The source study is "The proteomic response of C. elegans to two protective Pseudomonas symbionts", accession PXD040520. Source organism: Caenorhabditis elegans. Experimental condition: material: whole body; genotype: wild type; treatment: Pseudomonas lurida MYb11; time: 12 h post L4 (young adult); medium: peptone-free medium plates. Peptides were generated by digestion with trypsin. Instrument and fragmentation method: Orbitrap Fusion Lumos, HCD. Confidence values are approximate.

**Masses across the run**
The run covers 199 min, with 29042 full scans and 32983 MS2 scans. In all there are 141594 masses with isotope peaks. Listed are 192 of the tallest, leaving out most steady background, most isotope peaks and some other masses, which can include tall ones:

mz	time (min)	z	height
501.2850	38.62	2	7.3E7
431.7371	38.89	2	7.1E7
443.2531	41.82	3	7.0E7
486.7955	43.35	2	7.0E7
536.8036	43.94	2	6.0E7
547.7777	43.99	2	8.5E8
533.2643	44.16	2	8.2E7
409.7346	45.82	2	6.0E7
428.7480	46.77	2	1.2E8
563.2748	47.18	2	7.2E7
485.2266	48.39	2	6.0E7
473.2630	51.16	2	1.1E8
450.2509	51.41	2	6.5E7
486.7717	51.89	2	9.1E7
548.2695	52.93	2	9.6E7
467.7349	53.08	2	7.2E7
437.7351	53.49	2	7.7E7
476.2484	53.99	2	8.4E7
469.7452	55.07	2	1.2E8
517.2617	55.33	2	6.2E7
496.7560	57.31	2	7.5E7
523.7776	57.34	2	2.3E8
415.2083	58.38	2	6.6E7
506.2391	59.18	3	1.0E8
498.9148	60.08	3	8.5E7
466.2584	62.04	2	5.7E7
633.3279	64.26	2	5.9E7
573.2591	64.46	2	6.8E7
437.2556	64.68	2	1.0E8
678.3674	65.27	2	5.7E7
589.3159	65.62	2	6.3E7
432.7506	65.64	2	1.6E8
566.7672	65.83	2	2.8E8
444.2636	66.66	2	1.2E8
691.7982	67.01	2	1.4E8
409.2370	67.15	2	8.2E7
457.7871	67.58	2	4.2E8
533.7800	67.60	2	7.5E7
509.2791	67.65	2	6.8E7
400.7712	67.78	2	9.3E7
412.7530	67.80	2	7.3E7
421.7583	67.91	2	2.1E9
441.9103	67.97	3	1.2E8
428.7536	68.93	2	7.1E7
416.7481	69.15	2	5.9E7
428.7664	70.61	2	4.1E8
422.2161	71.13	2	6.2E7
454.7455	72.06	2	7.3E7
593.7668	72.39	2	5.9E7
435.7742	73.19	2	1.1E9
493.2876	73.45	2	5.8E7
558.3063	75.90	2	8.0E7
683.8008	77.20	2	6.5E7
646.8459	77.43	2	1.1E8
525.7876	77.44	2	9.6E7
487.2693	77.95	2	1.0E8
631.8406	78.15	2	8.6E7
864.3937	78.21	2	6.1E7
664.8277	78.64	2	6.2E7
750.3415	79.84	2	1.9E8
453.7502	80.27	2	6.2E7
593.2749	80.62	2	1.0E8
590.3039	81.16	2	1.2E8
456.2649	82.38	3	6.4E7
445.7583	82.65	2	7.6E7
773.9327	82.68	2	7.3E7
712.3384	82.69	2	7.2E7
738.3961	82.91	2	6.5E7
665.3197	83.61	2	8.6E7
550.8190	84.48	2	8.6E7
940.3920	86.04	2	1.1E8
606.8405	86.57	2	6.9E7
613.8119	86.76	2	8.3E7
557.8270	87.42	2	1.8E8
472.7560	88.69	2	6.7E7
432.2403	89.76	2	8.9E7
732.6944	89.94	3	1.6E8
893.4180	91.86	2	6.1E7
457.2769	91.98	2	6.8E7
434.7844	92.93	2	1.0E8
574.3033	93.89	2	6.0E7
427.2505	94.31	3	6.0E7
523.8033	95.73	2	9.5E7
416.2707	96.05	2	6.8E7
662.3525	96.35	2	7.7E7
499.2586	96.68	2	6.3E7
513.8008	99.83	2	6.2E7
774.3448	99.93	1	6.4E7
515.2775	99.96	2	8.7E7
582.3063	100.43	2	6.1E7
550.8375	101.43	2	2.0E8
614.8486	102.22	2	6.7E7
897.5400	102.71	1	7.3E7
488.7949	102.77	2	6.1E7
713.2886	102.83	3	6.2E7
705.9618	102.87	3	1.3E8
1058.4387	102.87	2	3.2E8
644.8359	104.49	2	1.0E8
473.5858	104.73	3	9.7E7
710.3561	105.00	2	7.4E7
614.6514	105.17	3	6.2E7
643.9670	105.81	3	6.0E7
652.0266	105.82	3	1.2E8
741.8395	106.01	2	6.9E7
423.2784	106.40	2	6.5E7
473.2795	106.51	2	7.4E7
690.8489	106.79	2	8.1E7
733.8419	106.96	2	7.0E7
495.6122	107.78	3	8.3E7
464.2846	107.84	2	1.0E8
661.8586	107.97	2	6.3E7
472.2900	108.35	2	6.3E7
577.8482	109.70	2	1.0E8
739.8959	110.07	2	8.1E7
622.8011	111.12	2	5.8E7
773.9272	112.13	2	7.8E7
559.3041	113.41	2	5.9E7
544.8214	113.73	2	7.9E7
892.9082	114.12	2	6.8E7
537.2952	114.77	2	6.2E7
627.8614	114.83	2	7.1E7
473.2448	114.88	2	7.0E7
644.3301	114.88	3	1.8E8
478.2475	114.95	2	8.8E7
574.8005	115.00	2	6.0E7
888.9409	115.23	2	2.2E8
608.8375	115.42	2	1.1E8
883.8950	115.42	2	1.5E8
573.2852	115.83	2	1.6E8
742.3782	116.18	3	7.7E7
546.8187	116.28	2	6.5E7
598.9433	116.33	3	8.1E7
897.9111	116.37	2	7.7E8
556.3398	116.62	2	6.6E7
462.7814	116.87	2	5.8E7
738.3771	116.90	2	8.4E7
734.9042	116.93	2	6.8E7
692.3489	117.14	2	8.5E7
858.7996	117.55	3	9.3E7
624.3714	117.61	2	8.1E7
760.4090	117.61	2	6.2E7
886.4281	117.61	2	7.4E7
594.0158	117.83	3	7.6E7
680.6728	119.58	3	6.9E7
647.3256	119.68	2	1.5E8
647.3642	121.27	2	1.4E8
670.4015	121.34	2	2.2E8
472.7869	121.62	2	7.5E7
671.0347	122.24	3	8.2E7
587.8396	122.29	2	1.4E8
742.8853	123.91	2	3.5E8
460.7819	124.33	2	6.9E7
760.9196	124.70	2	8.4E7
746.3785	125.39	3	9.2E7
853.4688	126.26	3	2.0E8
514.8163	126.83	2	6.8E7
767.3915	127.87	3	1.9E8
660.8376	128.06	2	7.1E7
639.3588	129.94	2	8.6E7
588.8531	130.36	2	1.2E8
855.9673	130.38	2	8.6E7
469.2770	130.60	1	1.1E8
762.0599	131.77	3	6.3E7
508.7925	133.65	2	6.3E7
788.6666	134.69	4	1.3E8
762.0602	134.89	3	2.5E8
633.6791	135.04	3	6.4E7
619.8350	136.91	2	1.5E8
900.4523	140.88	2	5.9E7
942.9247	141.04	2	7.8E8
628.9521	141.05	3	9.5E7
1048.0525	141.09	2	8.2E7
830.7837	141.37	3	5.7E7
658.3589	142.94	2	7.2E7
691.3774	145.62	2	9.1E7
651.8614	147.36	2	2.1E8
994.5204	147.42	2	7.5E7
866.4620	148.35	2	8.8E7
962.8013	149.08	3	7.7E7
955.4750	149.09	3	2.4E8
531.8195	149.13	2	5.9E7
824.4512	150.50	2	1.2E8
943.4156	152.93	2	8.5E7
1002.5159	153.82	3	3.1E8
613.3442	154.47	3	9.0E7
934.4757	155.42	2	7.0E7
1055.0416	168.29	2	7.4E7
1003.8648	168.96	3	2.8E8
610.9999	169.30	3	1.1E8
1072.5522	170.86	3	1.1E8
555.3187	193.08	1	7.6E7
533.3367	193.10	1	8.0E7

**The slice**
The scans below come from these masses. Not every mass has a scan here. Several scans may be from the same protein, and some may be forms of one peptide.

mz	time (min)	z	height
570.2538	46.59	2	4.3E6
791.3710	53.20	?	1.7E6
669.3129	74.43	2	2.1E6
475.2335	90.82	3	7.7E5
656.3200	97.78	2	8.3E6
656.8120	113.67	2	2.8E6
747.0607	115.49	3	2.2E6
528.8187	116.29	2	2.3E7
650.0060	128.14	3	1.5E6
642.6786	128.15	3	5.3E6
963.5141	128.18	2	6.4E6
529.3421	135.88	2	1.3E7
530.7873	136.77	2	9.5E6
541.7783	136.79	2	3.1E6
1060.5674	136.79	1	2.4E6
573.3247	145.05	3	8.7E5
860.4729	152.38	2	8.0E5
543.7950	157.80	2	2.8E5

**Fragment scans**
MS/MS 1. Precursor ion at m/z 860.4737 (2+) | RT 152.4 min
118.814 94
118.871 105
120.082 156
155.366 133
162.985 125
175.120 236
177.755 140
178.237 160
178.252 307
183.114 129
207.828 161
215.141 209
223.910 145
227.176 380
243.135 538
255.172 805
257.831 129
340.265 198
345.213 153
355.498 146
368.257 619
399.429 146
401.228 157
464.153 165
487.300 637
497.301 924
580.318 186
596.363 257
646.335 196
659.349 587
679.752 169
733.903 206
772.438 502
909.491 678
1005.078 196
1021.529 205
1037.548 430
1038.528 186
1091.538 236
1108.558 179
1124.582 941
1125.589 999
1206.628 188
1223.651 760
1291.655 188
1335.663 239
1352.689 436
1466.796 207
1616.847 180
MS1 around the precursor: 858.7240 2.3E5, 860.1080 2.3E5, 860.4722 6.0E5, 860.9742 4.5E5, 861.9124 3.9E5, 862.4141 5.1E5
Potential peptides:
1) [Formyl]-LILEVSQHLGDNVVR, highly likely, 90%
Annotated peaks:
| m/z | ion |
|---|---|
| 175.120 | y1 |
| 215.141 | LE-28 internal |
| 227.176 | a2 |
| 243.135 | LE internal |
| 255.172 | b2 |
| 340.265 | a3 |
| 368.257 | b3 |
| 487.300 | y4 |
| 497.301 | b4 |
| 596.363 | b5 |
| 659.349 | y6 |
| 772.438 | y7 |
| 909.491 | y8 |
| 1037.548 | y9 |
| 1124.582 | y10 |
| 1125.589 | y10+i |
| 1206.628 | y11-17 |
| 1223.651 | y11 |
| 1335.663 | y12-17 |
| 1352.689 | y12 |

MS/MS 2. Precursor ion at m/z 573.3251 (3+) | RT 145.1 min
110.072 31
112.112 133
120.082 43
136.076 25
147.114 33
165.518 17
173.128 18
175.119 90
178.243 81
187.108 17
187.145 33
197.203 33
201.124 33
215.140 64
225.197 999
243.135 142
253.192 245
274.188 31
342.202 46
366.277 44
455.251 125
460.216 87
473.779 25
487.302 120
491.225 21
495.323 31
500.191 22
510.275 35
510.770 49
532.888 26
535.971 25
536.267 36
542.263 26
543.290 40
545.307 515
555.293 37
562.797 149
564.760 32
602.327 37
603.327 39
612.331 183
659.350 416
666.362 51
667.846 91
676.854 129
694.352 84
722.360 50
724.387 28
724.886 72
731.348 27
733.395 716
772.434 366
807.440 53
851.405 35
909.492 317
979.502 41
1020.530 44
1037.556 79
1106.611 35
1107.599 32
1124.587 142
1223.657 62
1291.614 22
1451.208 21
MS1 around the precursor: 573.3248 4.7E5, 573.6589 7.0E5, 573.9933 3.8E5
Against scan 1, the neutral mass is about 1.98 Da lighter. The peaks in common include that scan's y1, y4, y6, y7, y8, y9, y10 and y11. Moved by the same mass: scan 1's b2 to 253.192, b3 to 366.277, b4 to 495.323.
Potential peptides:
1) [Delta:H(2)C(2)]-LILEVSQHLGDNVVR, more likely than not, 75%
Annotated peaks:
| m/z | ion |
|---|---|
| 110.072 | H immonium |
| 112.112 | a1 |
| 175.119 | y1 |
| 187.108 | VS internal |
| 215.140 | LE-28 internal |
| 225.197 | a2 |
| 243.135 | LE internal |
| 253.192 | b2 |
| 274.188 | y2 |
| 342.202 | LEV internal |
| 366.277 | b3 |
| 455.251 | y8(2+) |
| 473.779 | b8(2+) |
| 487.302 | y4 |
| 495.323 | b4 |
| 510.275 | y9-18(2+) |
| 510.770 | y9-17(2+) |
| 562.797 | y10(2+) |
| 602.327 | y5 |
| 603.327 | y11-18(2+) |
| 612.331 | y11(2+) |
| 659.350 | y6 |
| 667.846 | y12-18(2+) |
| 676.854 | y12(2+) |
| 724.387 | y13-18(2+) |
| 724.886 | y13-17(2+) |
| 733.395 | y13(2+) |
| 772.434 | y7 |
| 909.492 | y8 |
| 1020.530 | y9-17 |
| 1037.556 | y9 |
| 1124.587 | y10 |
| 1223.657 | y11 |

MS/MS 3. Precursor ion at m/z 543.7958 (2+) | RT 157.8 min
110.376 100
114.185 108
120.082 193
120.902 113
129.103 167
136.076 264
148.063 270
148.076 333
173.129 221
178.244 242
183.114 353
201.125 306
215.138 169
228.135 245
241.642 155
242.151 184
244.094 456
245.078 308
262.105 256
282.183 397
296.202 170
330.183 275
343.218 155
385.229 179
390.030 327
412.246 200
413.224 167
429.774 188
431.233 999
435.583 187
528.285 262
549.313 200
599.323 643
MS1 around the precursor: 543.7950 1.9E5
Potential peptides:
1) [Delta:H(2)C(2)]-VGFTPALLQD, highly likely, 90%
Annotated peaks:
| m/z | ion |
|---|---|
| 120.082 | F immonium |
| 183.114 | b2 |
| 242.151 | LQ internal |
| 244.094 | y2-18 |
| 245.078 | y2-17 |
| 262.105 | y2 |
| 282.183 | PAL internal |
| 330.183 | b3 |
| 413.224 | b4-18 |
| 431.233 | b4 |
| 528.285 | b5 |
| 599.323 | b6 |

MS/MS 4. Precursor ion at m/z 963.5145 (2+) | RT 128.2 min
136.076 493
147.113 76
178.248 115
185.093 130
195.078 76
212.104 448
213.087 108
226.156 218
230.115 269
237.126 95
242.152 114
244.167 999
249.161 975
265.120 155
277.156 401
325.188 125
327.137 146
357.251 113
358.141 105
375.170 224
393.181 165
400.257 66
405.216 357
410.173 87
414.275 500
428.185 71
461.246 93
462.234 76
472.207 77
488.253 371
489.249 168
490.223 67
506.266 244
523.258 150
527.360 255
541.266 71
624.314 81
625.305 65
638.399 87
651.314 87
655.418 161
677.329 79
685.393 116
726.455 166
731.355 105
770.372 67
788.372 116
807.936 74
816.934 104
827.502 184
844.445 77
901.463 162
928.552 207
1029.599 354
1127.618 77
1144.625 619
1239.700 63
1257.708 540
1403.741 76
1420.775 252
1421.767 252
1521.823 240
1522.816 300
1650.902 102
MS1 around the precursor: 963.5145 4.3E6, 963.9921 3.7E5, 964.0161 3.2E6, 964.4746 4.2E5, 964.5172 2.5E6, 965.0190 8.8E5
Potential peptides:
1) YIQTYLDTTTAQIGLPK, almost certain, 99%
Annotated peaks:
| m/z | ion |
|---|---|
| 136.076 | Y immonium |
| 147.113 | y1 |
| 212.104 | QT-18 internal |
| 226.156 | y2-18 |
| 230.115 | QT internal |
| 237.126 | TY-28 internal |
| 242.152 | IQ internal |
| 244.167 | y2 |
| 249.161 | a2 |
| 265.120 | TY internal |
| 277.156 | b2 |
| 357.251 | y3 |
| 375.170 | QTY-18 internal |
| 393.181 | QTY internal |
| 405.216 | b3 |
| 414.275 | y4 |
| 488.253 | b4-18 |
| 506.266 | b4 |
| 527.360 | y5 |
| 651.314 | b5-18 |
| 655.418 | y6 |
| 726.455 | y7 |
| 816.934 | y15-17(2+) |
| 827.502 | y8 |
| 928.552 | y9 |
| 1029.599 | y10 |
| 1144.625 | y11 |
| 1239.700 | y12-18 |
| 1257.708 | y12 |
| 1403.741 | y13-17 |
| 1420.775 | y13 |
| 1421.767 | y13+i |
| 1521.823 | y14 |
| 1522.816 | y14+i |

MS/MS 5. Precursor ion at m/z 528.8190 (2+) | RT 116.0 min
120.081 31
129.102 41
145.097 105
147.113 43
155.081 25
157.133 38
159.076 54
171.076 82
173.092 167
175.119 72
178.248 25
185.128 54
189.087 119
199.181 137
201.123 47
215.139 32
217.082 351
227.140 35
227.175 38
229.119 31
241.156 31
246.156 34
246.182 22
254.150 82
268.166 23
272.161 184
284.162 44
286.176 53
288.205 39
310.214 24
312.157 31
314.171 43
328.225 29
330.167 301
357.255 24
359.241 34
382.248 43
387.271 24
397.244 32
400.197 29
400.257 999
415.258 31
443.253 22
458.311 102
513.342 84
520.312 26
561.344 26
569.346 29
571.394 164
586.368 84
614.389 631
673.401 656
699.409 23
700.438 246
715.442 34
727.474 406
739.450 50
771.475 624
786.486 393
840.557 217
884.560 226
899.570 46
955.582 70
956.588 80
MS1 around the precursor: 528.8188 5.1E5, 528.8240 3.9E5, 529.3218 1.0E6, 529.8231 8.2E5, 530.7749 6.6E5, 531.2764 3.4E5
Potential peptides:
1) TDLITIPGVK, almost certain, 99%
Annotated peaks:
| m/z | ion |
|---|---|
| 129.102 | y1-18 |
| 147.113 | y1 |
| 155.081 | PG internal |
| 189.087 | a2 |
| 199.181 | LI-28 internal |
| 201.123 | DL-28 internal |
| 215.139 | IT internal |
| 217.082 | b2 |
| 227.175 | LI internal |
| 229.119 | DL internal |
| 246.182 | y2 |
| 254.150 | PGV internal |
| 268.166 | IPG internal |
| 286.176 | y3-17 |
| 310.214 | LIT-18 internal |
| 312.157 | b3-18 |
| 328.225 | LIT internal |
| 330.167 | b3 |
| 382.248 | y4-18 |
| 400.257 | y4 |
| 415.258 | a4 |
| 443.253 | b4 |
| 513.342 | y5 |
| 520.312 | prec-17(2+) |
| 614.389 | y6 |
| 727.474 | y7 |
| 840.557 | y8 |
| 955.582 | y9 |
| 956.588 | y9+i |
Another precursor seems to contribute: TAIAELAVLR (2+, m/z 528.82): b2 173.092, y1 175.119, y2 288.205, y3 387.271, y4 458.311, y5 571.394, y6 700.438, y7 771.475, y8 884.560

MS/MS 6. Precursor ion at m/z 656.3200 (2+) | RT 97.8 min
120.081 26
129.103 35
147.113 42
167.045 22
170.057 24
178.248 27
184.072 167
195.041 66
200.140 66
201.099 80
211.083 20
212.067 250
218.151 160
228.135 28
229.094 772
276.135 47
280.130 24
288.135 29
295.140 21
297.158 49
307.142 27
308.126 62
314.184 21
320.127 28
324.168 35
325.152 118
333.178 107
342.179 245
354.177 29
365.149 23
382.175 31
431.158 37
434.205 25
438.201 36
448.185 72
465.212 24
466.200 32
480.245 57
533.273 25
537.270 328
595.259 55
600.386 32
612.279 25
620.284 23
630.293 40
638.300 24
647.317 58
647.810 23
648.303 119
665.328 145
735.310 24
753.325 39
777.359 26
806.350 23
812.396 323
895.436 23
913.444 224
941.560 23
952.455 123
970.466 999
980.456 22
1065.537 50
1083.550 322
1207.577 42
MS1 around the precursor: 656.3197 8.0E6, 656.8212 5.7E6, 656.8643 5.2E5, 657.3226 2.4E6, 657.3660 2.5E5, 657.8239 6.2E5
Potential peptides:
1) NNLGTFQGFDAK, almost certain, 99%
Annotated peaks:
| m/z | ion |
|---|---|
| 120.081 | F immonium |
| 129.103 | y1-18 |
| 147.113 | y1 |
| 200.140 | y2-18 |
| 201.099 | a2 |
| 211.083 | b2-18 |
| 212.067 | b2-17 |
| 218.151 | y2 |
| 228.135 | NL internal |
| 229.094 | b2 |
| 276.135 | FQ internal |
| 314.184 | a3 |
| 320.127 | GFD internal |
| 324.168 | b3-18 |
| 325.152 | b3-17 |
| 333.178 | y3 |
| 342.179 | b3 |
| 382.175 | b4-17 |
| 434.205 | GTFQ internal |
| 448.185 | QGFD internal |
| 480.245 | y4 |
| 533.273 | y10-18(2+) |
| 537.270 | y5 |
| 630.293 | b6-17 |
| 647.317 | b6 |
| 647.810 | prec-17(2+) |
| 648.303 | y6-17 |
| 665.328 | y6 |
| 812.396 | y7 |
| 895.436 | y8-18 |
| 913.444 | y8 |
| 952.455 | y9-18 |
| 970.466 | y9 |
| 1065.537 | y10-18 |
| 1083.550 | y10 |

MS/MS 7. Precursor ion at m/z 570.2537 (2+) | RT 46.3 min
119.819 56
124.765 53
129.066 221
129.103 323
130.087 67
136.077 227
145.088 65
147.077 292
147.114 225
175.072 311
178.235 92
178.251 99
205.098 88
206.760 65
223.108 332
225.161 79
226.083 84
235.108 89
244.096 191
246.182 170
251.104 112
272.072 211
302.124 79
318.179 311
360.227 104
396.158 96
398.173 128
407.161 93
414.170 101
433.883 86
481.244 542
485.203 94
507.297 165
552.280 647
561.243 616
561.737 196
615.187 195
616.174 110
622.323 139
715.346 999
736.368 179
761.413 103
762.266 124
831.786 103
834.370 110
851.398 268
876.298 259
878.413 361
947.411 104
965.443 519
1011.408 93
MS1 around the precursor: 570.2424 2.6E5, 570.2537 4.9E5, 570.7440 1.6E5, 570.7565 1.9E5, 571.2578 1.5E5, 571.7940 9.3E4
Potential peptides:
1) SSSYYAYGNK, almost certain, 99%
Annotated peaks:
| m/z | ion |
|---|---|
| 129.103 | y1-18 |
| 130.087 | y1-17 |
| 136.077 | Y immonium |
| 147.077 | a2 |
| 147.114 | y1 |
| 175.072 | b2 |
| 223.108 | SY-28 internal |
| 235.108 | YA internal |
| 244.096 | b3-18 |
| 251.104 | SY internal |
| 318.179 | y3 |
| 396.158 | SYY-18 internal |
| 398.173 | YYA internal |
| 407.161 | b4-18 |
| 414.170 | SYY internal |
| 481.244 | y4 |
| 485.203 | SYYA internal |
| 552.280 | y5 |
| 715.346 | y6 |
| 878.413 | y7 |
| 965.443 | y8 |
Another precursor seems to contribute: QC[Carbamidomethyl]DNDFNVK (2+, m/z 570.24): y2 246.182, y3 360.227, y4 507.297, y5 622.323, y6 736.368, y7 851.398

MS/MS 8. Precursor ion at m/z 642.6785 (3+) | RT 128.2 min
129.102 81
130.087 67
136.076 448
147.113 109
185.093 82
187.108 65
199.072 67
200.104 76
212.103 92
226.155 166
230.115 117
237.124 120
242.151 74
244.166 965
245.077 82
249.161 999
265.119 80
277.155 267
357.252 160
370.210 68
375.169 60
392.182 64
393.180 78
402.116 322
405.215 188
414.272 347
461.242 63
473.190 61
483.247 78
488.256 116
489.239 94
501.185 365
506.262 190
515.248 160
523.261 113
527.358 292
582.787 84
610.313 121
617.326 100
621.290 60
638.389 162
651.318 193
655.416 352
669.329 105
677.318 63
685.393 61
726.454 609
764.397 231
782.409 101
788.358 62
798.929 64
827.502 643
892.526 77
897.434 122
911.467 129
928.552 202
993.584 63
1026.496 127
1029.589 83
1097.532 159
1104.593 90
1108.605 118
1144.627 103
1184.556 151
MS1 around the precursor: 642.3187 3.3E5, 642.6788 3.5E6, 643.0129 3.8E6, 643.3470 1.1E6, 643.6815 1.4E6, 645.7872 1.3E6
Same neutral mass as scan 4, at another charge and at about the same time. The peaks in common include scan 4's y4, y5, y6, y7, y8, y9, y10 and y11.
Potential peptides:
1) YIQTYLDTTTAQIGLPK, almost certain, 99%
Annotated peaks:
| m/z | ion |
|---|---|
| 129.102 | y1-18 |
| 130.087 | y1-17 |
| 136.076 | Y immonium |
| 147.113 | y1 |
| 200.104 | AQ internal |
| 212.103 | QT-18 internal |
| 226.155 | y2-18 |
| 230.115 | QT internal |
| 237.124 | TY-28 internal |
| 242.151 | IQ internal |
| 244.166 | y2 |
| 249.161 | a2 |
| 265.119 | TY internal |
| 277.155 | b2 |
| 357.252 | y3 |
| 370.210 | AQIG internal |
| 375.169 | QTY-18 internal |
| 392.182 | YLD internal |
| 393.180 | QTY internal |
| 405.215 | b3 |
| 414.272 | y4 |
| 488.256 | b4-18 |
| 489.239 | b4-17 |
| 506.262 | b4 |
| 527.358 | y5 |
| 638.389 | y6-17 |
| 651.318 | b5-18 |
| 655.416 | y6 |
| 669.329 | b5 |
| 726.454 | y7 |
| 764.397 | b6-18 |
| 782.409 | b6 |
| 827.502 | y8 |
| 897.434 | b7 |
| 928.552 | y9 |
| 1029.589 | y10 |
| 1144.627 | y11 |

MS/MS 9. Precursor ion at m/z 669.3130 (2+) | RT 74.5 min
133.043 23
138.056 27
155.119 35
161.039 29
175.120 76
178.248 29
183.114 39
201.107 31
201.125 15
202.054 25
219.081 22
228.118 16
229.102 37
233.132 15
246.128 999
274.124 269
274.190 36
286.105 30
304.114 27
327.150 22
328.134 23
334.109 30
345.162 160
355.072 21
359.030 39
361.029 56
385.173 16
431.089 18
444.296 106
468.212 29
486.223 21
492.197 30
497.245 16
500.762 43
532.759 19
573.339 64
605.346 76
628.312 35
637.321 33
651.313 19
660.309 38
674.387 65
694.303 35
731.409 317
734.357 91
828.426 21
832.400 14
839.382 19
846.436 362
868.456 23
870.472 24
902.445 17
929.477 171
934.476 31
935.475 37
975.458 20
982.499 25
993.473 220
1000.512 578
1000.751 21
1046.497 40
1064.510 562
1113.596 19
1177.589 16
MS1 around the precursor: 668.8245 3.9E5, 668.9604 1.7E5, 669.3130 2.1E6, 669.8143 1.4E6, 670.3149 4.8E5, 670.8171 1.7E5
Potential peptides:
1) C[Carbamidomethyl]IAM[Oxidation]DGTEGLVR, almost certain, 99%
Annotated peaks:
| m/z | ion |
|---|---|
| 133.043 | a1 |
| 175.120 | y1 |
| 219.081 | AM[Oxidation] internal |
| 246.128 | a2 |
| 274.124 | b2 |
| 274.190 | y2 |
| 327.150 | b3-18 |
| 334.109 | AM[Oxidation]D internal |
| 345.162 | b3 |
| 444.296 | y4 |
| 492.197 | b4 |
| 500.762 | y10-64(2+) |
| 532.759 | y10(2+) |
| 573.339 | y5 |
| 637.321 | prec-64(2+) |
| 660.309 | prec-18(2+) |
| 674.387 | y6 |
| 731.409 | y7 |
| 828.426 | y8-18 |
| 846.436 | y8 |
| 929.477 | y9-64 |
| 975.458 | y9-18 |
| 993.473 | y9 |
| 1000.512 | y10-64 |
| 1046.497 | y10-18 |
| 1064.510 | y10 |
| 1113.596 | y11-64 |
| 1177.589 | y11 |

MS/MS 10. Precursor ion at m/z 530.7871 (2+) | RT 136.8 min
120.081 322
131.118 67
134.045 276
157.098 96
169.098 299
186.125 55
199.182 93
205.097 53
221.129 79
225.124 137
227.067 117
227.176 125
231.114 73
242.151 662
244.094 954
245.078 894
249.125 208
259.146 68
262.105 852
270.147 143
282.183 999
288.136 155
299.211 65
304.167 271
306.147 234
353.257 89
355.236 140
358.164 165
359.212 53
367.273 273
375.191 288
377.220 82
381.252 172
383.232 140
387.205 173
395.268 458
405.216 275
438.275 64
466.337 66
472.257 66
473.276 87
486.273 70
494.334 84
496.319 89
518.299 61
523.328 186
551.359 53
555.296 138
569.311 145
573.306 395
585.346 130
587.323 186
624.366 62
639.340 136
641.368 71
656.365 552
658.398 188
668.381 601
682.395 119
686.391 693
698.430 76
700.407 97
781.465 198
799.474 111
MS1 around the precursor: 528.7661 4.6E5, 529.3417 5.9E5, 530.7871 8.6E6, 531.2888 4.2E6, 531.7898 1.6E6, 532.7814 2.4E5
Against scan 3, the neutral mass is about 26.02 Da lighter. The peaks in common include that scan's y2. Moved by the same mass: scan 3's b2 to 157.098, b3 to 304.167, b4 to 405.216, b6 to 573.306.
Potential peptides:
1) VGFTPALLQD, almost certain, 99%
Annotated peaks:
| m/z | ion |
|---|---|
| 120.081 | F immonium |
| 134.045 | y1 |
| 157.098 | b2 |
| 169.098 | PA internal |
| 199.182 | LL-28 internal |
| 205.097 | GF internal |
| 221.129 | FT-28 internal |
| 227.176 | LL internal |
| 231.114 | FT-18 internal |
| 242.151 | LQ internal |
| 244.094 | y2-18 |
| 245.078 | y2-17 |
| 249.125 | FT internal |
| 262.105 | y2 |
| 270.147 | TPA internal |
| 282.183 | PAL internal |
| 288.136 | GFT-18 internal |
| 304.167 | b3 |
| 306.147 | GFT internal |
| 355.236 | LLQ internal |
| 358.164 | y3-17 |
| 375.191 | y3 |
| 377.220 | a4 |
| 383.232 | TPAL internal |
| 387.205 | b4-18 |
| 395.268 | PALL internal |
| 405.216 | b4 |
| 523.328 | PALLQ internal |
| 555.296 | b6-18 |
| 573.306 | b6 |
| 639.340 | y6-17 |
| 656.365 | y6 |
| 658.398 | a7 |
| 668.381 | b7-18 |
| 686.391 | b7 |
| 781.465 | b8-18 |
| 799.474 | b8 |

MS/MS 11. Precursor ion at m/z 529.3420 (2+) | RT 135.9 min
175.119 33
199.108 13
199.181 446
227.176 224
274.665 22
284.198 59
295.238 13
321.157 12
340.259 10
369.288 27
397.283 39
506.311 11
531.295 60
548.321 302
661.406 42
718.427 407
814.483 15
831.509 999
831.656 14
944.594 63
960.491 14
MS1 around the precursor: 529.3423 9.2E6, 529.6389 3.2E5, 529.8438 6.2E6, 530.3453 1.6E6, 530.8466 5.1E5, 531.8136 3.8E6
Potential peptides:
1) IILGLPLYR, almost certain, 99%
Annotated peaks:
| m/z | ion |
|---|---|
| 175.119 | y1 |
| 199.181 | a2 |
| 227.176 | b2 |
| 274.665 | y4(2+) |
| 284.198 | ILG internal |
| 321.157 | y2-17 |
| 340.259 | b3 |
| 369.288 | a4 |
| 397.283 | b4 |
| 531.295 | y4-17 |
| 548.321 | y4 |
| 661.406 | y5 |
| 718.427 | y6 |
| 814.483 | y7-17 |
| 831.509 | y7 |
| 944.594 | y8 |

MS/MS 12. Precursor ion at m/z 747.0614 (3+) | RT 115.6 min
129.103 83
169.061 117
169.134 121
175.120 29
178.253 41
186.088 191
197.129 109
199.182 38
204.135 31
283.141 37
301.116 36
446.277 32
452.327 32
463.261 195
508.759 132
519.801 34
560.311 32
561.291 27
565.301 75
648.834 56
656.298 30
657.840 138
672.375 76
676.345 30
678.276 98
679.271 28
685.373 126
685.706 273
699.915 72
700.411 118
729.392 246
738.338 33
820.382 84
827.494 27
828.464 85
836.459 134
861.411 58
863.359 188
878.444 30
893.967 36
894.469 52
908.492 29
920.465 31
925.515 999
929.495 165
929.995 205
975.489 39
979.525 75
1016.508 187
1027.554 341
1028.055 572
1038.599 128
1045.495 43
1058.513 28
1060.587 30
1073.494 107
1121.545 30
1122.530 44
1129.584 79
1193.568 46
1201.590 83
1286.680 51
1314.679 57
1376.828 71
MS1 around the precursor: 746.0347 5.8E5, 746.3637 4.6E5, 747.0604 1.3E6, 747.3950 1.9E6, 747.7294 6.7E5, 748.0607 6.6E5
Potential peptides:
1) GQPVADTGDPIKIPVGPETLGR and a sodium ion in place of a proton (+21.982 Da), position not fixed by the fragments, highly likely, 90%
Annotated peaks:
| m/z | ion |
|---|---|
| 169.061 | b2-17 |
| 169.134 | PV-28 internal |
| 175.120 | y1 |
| 186.088 | b2 |
| 197.129 | PV internal |
| 283.141 | b3 |
| 446.277 | y4 |
| 452.327 | PIKI internal |
| 463.261 | y9(2+) |
| 519.801 | y10(2+) |
| 648.834 | b13-18(2+) |
| 657.840 | b13(2+) |
| 672.375 | y6 |
| 685.373 | y20(3+) |
| 685.706 | y20(3+)+i |
| 729.392 | y7 |
| 828.464 | y8 |
| 836.459 | y16(2+) |
| 863.359 | b9 |
| 893.967 | y17(2+) |
| 894.469 | y17(2+)+i |
| 908.492 | y9-17 |
| 925.515 | y9 |
| 929.495 | y18(2+) |
| 929.995 | y18(2+)+i |
| 1027.554 | y20(2+) |
| 1028.055 | y20(2+)+i |
| 1038.599 | y10 |
| 1045.495 | a11 |
| 1073.494 | b11 |
| 1201.590 | b12 |
| 1286.680 | a13 |
| 1314.679 | b13 |
| 1376.828 | y13 |

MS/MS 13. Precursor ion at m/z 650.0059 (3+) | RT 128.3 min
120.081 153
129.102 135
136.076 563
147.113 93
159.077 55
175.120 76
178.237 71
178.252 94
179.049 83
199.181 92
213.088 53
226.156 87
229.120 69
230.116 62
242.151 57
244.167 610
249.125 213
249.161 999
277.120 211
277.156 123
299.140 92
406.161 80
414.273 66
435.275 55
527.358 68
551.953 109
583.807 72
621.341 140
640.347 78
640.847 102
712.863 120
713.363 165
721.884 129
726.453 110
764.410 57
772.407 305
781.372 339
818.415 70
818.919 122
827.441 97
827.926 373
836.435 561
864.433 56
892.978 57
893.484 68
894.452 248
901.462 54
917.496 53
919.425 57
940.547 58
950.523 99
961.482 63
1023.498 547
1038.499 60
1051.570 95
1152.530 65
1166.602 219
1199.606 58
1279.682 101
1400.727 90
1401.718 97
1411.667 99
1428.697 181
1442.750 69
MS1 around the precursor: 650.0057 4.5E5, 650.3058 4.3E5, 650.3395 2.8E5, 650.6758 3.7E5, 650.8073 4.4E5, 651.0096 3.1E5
Against scan 4, this peptide measures about 21.98 Da heavier. The peaks in common include that scan's b2, y1, y2, y4, y5 and y7. Shifted by that mass: scan 4's y11 to 1166.602, y12 to 1279.682, y13 to 1442.750.
Potential peptides:
1) YIQTYLDTTTAQIGLPK with a sodium ion in place of a proton (+21.982 Da); the site is not settled, highly likely, 90%
Annotated peaks:
| m/z | ion |
|---|---|
| 129.102 | y1-18 |
| 136.076 | Y immonium |
| 147.113 | y1 |
| 226.156 | y2-18 |
| 230.116 | QT internal |
| 242.151 | IQ internal |
| 244.167 | y2 |
| 249.161 | a2 |
| 277.156 | b2 |
| 414.273 | y4 |
| 527.358 | y5 |
| 583.807 | y11(2+) |
| 640.347 | y12(2+) |
| 640.847 | y12(2+)+i |
| 713.363 | y13-17(2+) |
| 721.884 | y13(2+) |
| 726.453 | y7 |
| 772.407 | y14(2+) |
| 827.926 | y15-17(2+) |
| 836.435 | y15(2+) |
| 892.978 | y16(2+) |
| 893.484 | y16(2+)+i |
| 919.425 | b7 |
| 1166.602 | y11 |
| 1279.682 | y12 |
| 1442.750 | y13 |

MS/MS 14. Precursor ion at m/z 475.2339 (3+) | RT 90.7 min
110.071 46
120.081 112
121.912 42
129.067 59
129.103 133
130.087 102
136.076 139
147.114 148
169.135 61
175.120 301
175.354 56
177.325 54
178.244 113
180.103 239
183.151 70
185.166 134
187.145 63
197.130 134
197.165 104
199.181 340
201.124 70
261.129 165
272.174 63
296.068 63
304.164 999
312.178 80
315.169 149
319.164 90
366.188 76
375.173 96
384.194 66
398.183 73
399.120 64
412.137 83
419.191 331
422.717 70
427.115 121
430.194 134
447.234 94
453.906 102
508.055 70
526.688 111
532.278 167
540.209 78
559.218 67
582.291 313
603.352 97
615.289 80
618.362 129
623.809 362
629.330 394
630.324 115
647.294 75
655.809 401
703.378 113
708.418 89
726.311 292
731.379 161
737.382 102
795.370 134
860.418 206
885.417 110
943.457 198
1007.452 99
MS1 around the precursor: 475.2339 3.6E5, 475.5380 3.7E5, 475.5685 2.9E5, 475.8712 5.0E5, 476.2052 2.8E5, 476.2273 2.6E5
Potential peptides:
1) IM[Oxidation]NVIGEPIDER, carrying a sodium ion in place of a proton (+21.982 Da) at an undetermined site, highly likely, 90%
Annotated peaks:
| m/z | ion |
|---|---|
| 175.120 | y1 |
| 197.130 | b2-64 |
| 261.129 | b2 |
| 304.164 | y2 |
| 315.169 | y5(2+) |
| 375.173 | b3 |
| 419.191 | y3 |
| 453.906 | prec-64(3+) |
| 532.278 | y4 |
| 582.291 | y10(2+) |
| 623.809 | y11-64(2+) |
| 629.330 | y5 |
| 647.294 | y11-17(2+) |
| 655.809 | y11(2+) |
| 731.379 | b7-64 |
| 795.370 | b7 |

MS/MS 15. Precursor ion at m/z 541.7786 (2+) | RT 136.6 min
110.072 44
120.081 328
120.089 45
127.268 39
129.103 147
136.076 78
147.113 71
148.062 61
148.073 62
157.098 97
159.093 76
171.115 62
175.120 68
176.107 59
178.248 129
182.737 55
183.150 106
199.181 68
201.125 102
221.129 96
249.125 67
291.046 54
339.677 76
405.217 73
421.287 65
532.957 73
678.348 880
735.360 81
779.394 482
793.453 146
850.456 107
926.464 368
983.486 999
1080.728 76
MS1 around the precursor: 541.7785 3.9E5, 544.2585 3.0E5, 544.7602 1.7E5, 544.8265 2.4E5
Potential peptides: unassigned

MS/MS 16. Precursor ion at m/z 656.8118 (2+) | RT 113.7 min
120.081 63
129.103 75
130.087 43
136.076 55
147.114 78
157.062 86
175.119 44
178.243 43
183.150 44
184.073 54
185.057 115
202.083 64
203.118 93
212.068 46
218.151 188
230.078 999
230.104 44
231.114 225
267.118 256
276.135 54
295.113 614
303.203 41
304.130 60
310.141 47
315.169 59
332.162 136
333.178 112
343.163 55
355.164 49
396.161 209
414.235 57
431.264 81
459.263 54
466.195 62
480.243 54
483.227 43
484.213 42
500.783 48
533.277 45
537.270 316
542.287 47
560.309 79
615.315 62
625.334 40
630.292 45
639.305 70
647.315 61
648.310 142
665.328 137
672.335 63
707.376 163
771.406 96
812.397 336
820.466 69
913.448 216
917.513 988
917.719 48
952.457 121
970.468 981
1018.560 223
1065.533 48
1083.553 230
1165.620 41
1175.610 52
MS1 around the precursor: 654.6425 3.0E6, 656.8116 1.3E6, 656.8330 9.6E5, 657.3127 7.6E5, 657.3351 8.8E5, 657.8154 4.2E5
Against scan 6, the neutral mass is about 0.98 Da heavier. Shared peaks include that scan's y3, y4, y5, y6, y7, y8, y9 and y10. Shifted by that mass: that scan's b2 to 230.078, b3 to 343.163.
Potential peptides:
1) N[Deamidated]NLGTFQGFDAK, more likely than not, 70%
2) NN[Deamidated]LGTFQGFDAK, less likely, 30%
The peaks do not settle the modification site.
Annotated peaks (best match):
| m/z | ion |
|---|---|
| 120.081 | F immonium |
| 129.103 | y1-18 |
| 130.087 | y1-17 |
| 147.114 | y1 |
| 202.083 | a2 |
| 212.068 | b2-18 |
| 218.151 | y2 |
| 230.078 | b2 |
| 276.135 | FQ internal |
| 315.169 | a3 |
| 333.178 | y3 |
| 343.163 | b3 |
| 480.243 | y4 |
| 483.227 | b5-18 |
| 533.277 | y10-18(2+) |
| 537.270 | y5 |
| 630.292 | b6-18 |
| 647.315 | y6-18 |
| 665.328 | y6 |
| 812.397 | y7 |
| 913.448 | y8 |
| 952.457 | y9-18 |
| 970.468 | y9 |
| 1065.533 | y10-18 |
| 1083.553 | y10 |

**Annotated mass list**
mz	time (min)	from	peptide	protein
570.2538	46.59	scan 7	SSSYYAYGNK	asp-14
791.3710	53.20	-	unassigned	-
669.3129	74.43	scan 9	C[Carbamidomethyl]IAM[Oxidation]DGTEGLVR	atp-2
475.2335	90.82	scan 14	IM[Oxidation]NVIGEPIDER with a sodium ion in place of a proton (+21.982 Da) (unlocalised)	atp-2
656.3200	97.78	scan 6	NNLGTFQGFDAK	asp-14
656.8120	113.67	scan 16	N[Deamidated]NLGTFQGFDAK (site uncertain)	asp-14
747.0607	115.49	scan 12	GQPVADTGDPIKIPVGPETLGR, carrying a sodium ion in place of a proton (+21.982 Da) at an undetermined site	atp-2
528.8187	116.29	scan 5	TDLITIPGVK	asp-14
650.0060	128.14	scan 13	YIQTYLDTTTAQIGLPK with a sodium ion in place of a proton (+21.982 Da) (unlocalised)	asp-14
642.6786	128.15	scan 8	YIQTYLDTTTAQIGLPK	asp-14
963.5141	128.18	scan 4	YIQTYLDTTTAQIGLPK	asp-14
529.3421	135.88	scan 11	IILGLPLYR	asp-14
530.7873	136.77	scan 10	VGFTPALLQD	asp-14
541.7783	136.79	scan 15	unassigned	-
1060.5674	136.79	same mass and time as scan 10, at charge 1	VGFTPALLQD	asp-14
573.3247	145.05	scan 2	[Delta:H(2)C(2)]-LILEVSQHLGDNVVR (uncertain)	atp-2, if the peptide is right
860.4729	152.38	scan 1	[Formyl]-LILEVSQHLGDNVVR	atp-2
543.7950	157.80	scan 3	[Delta:H(2)C(2)]-VGFTPALLQD	asp-14

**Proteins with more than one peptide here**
- Scans 1, 9, 12 and 14: 4 peptides of ATP synthase subunit beta, mitochondrial (atp-2, P46561). These scans cover residues 104-164 of its 538 residues. Scan 2 may belong here too.
- Scans 3, 4, 5, 6, 7, 8, 10, 11, 13 and 16: 6 peptides of Peptidase A1 domain-containing protein (asp-14, Q94271). These scans cover residues 92-101, 106-117, 127-136, 251-267, 336-344 and 357-366 of its 366 residues.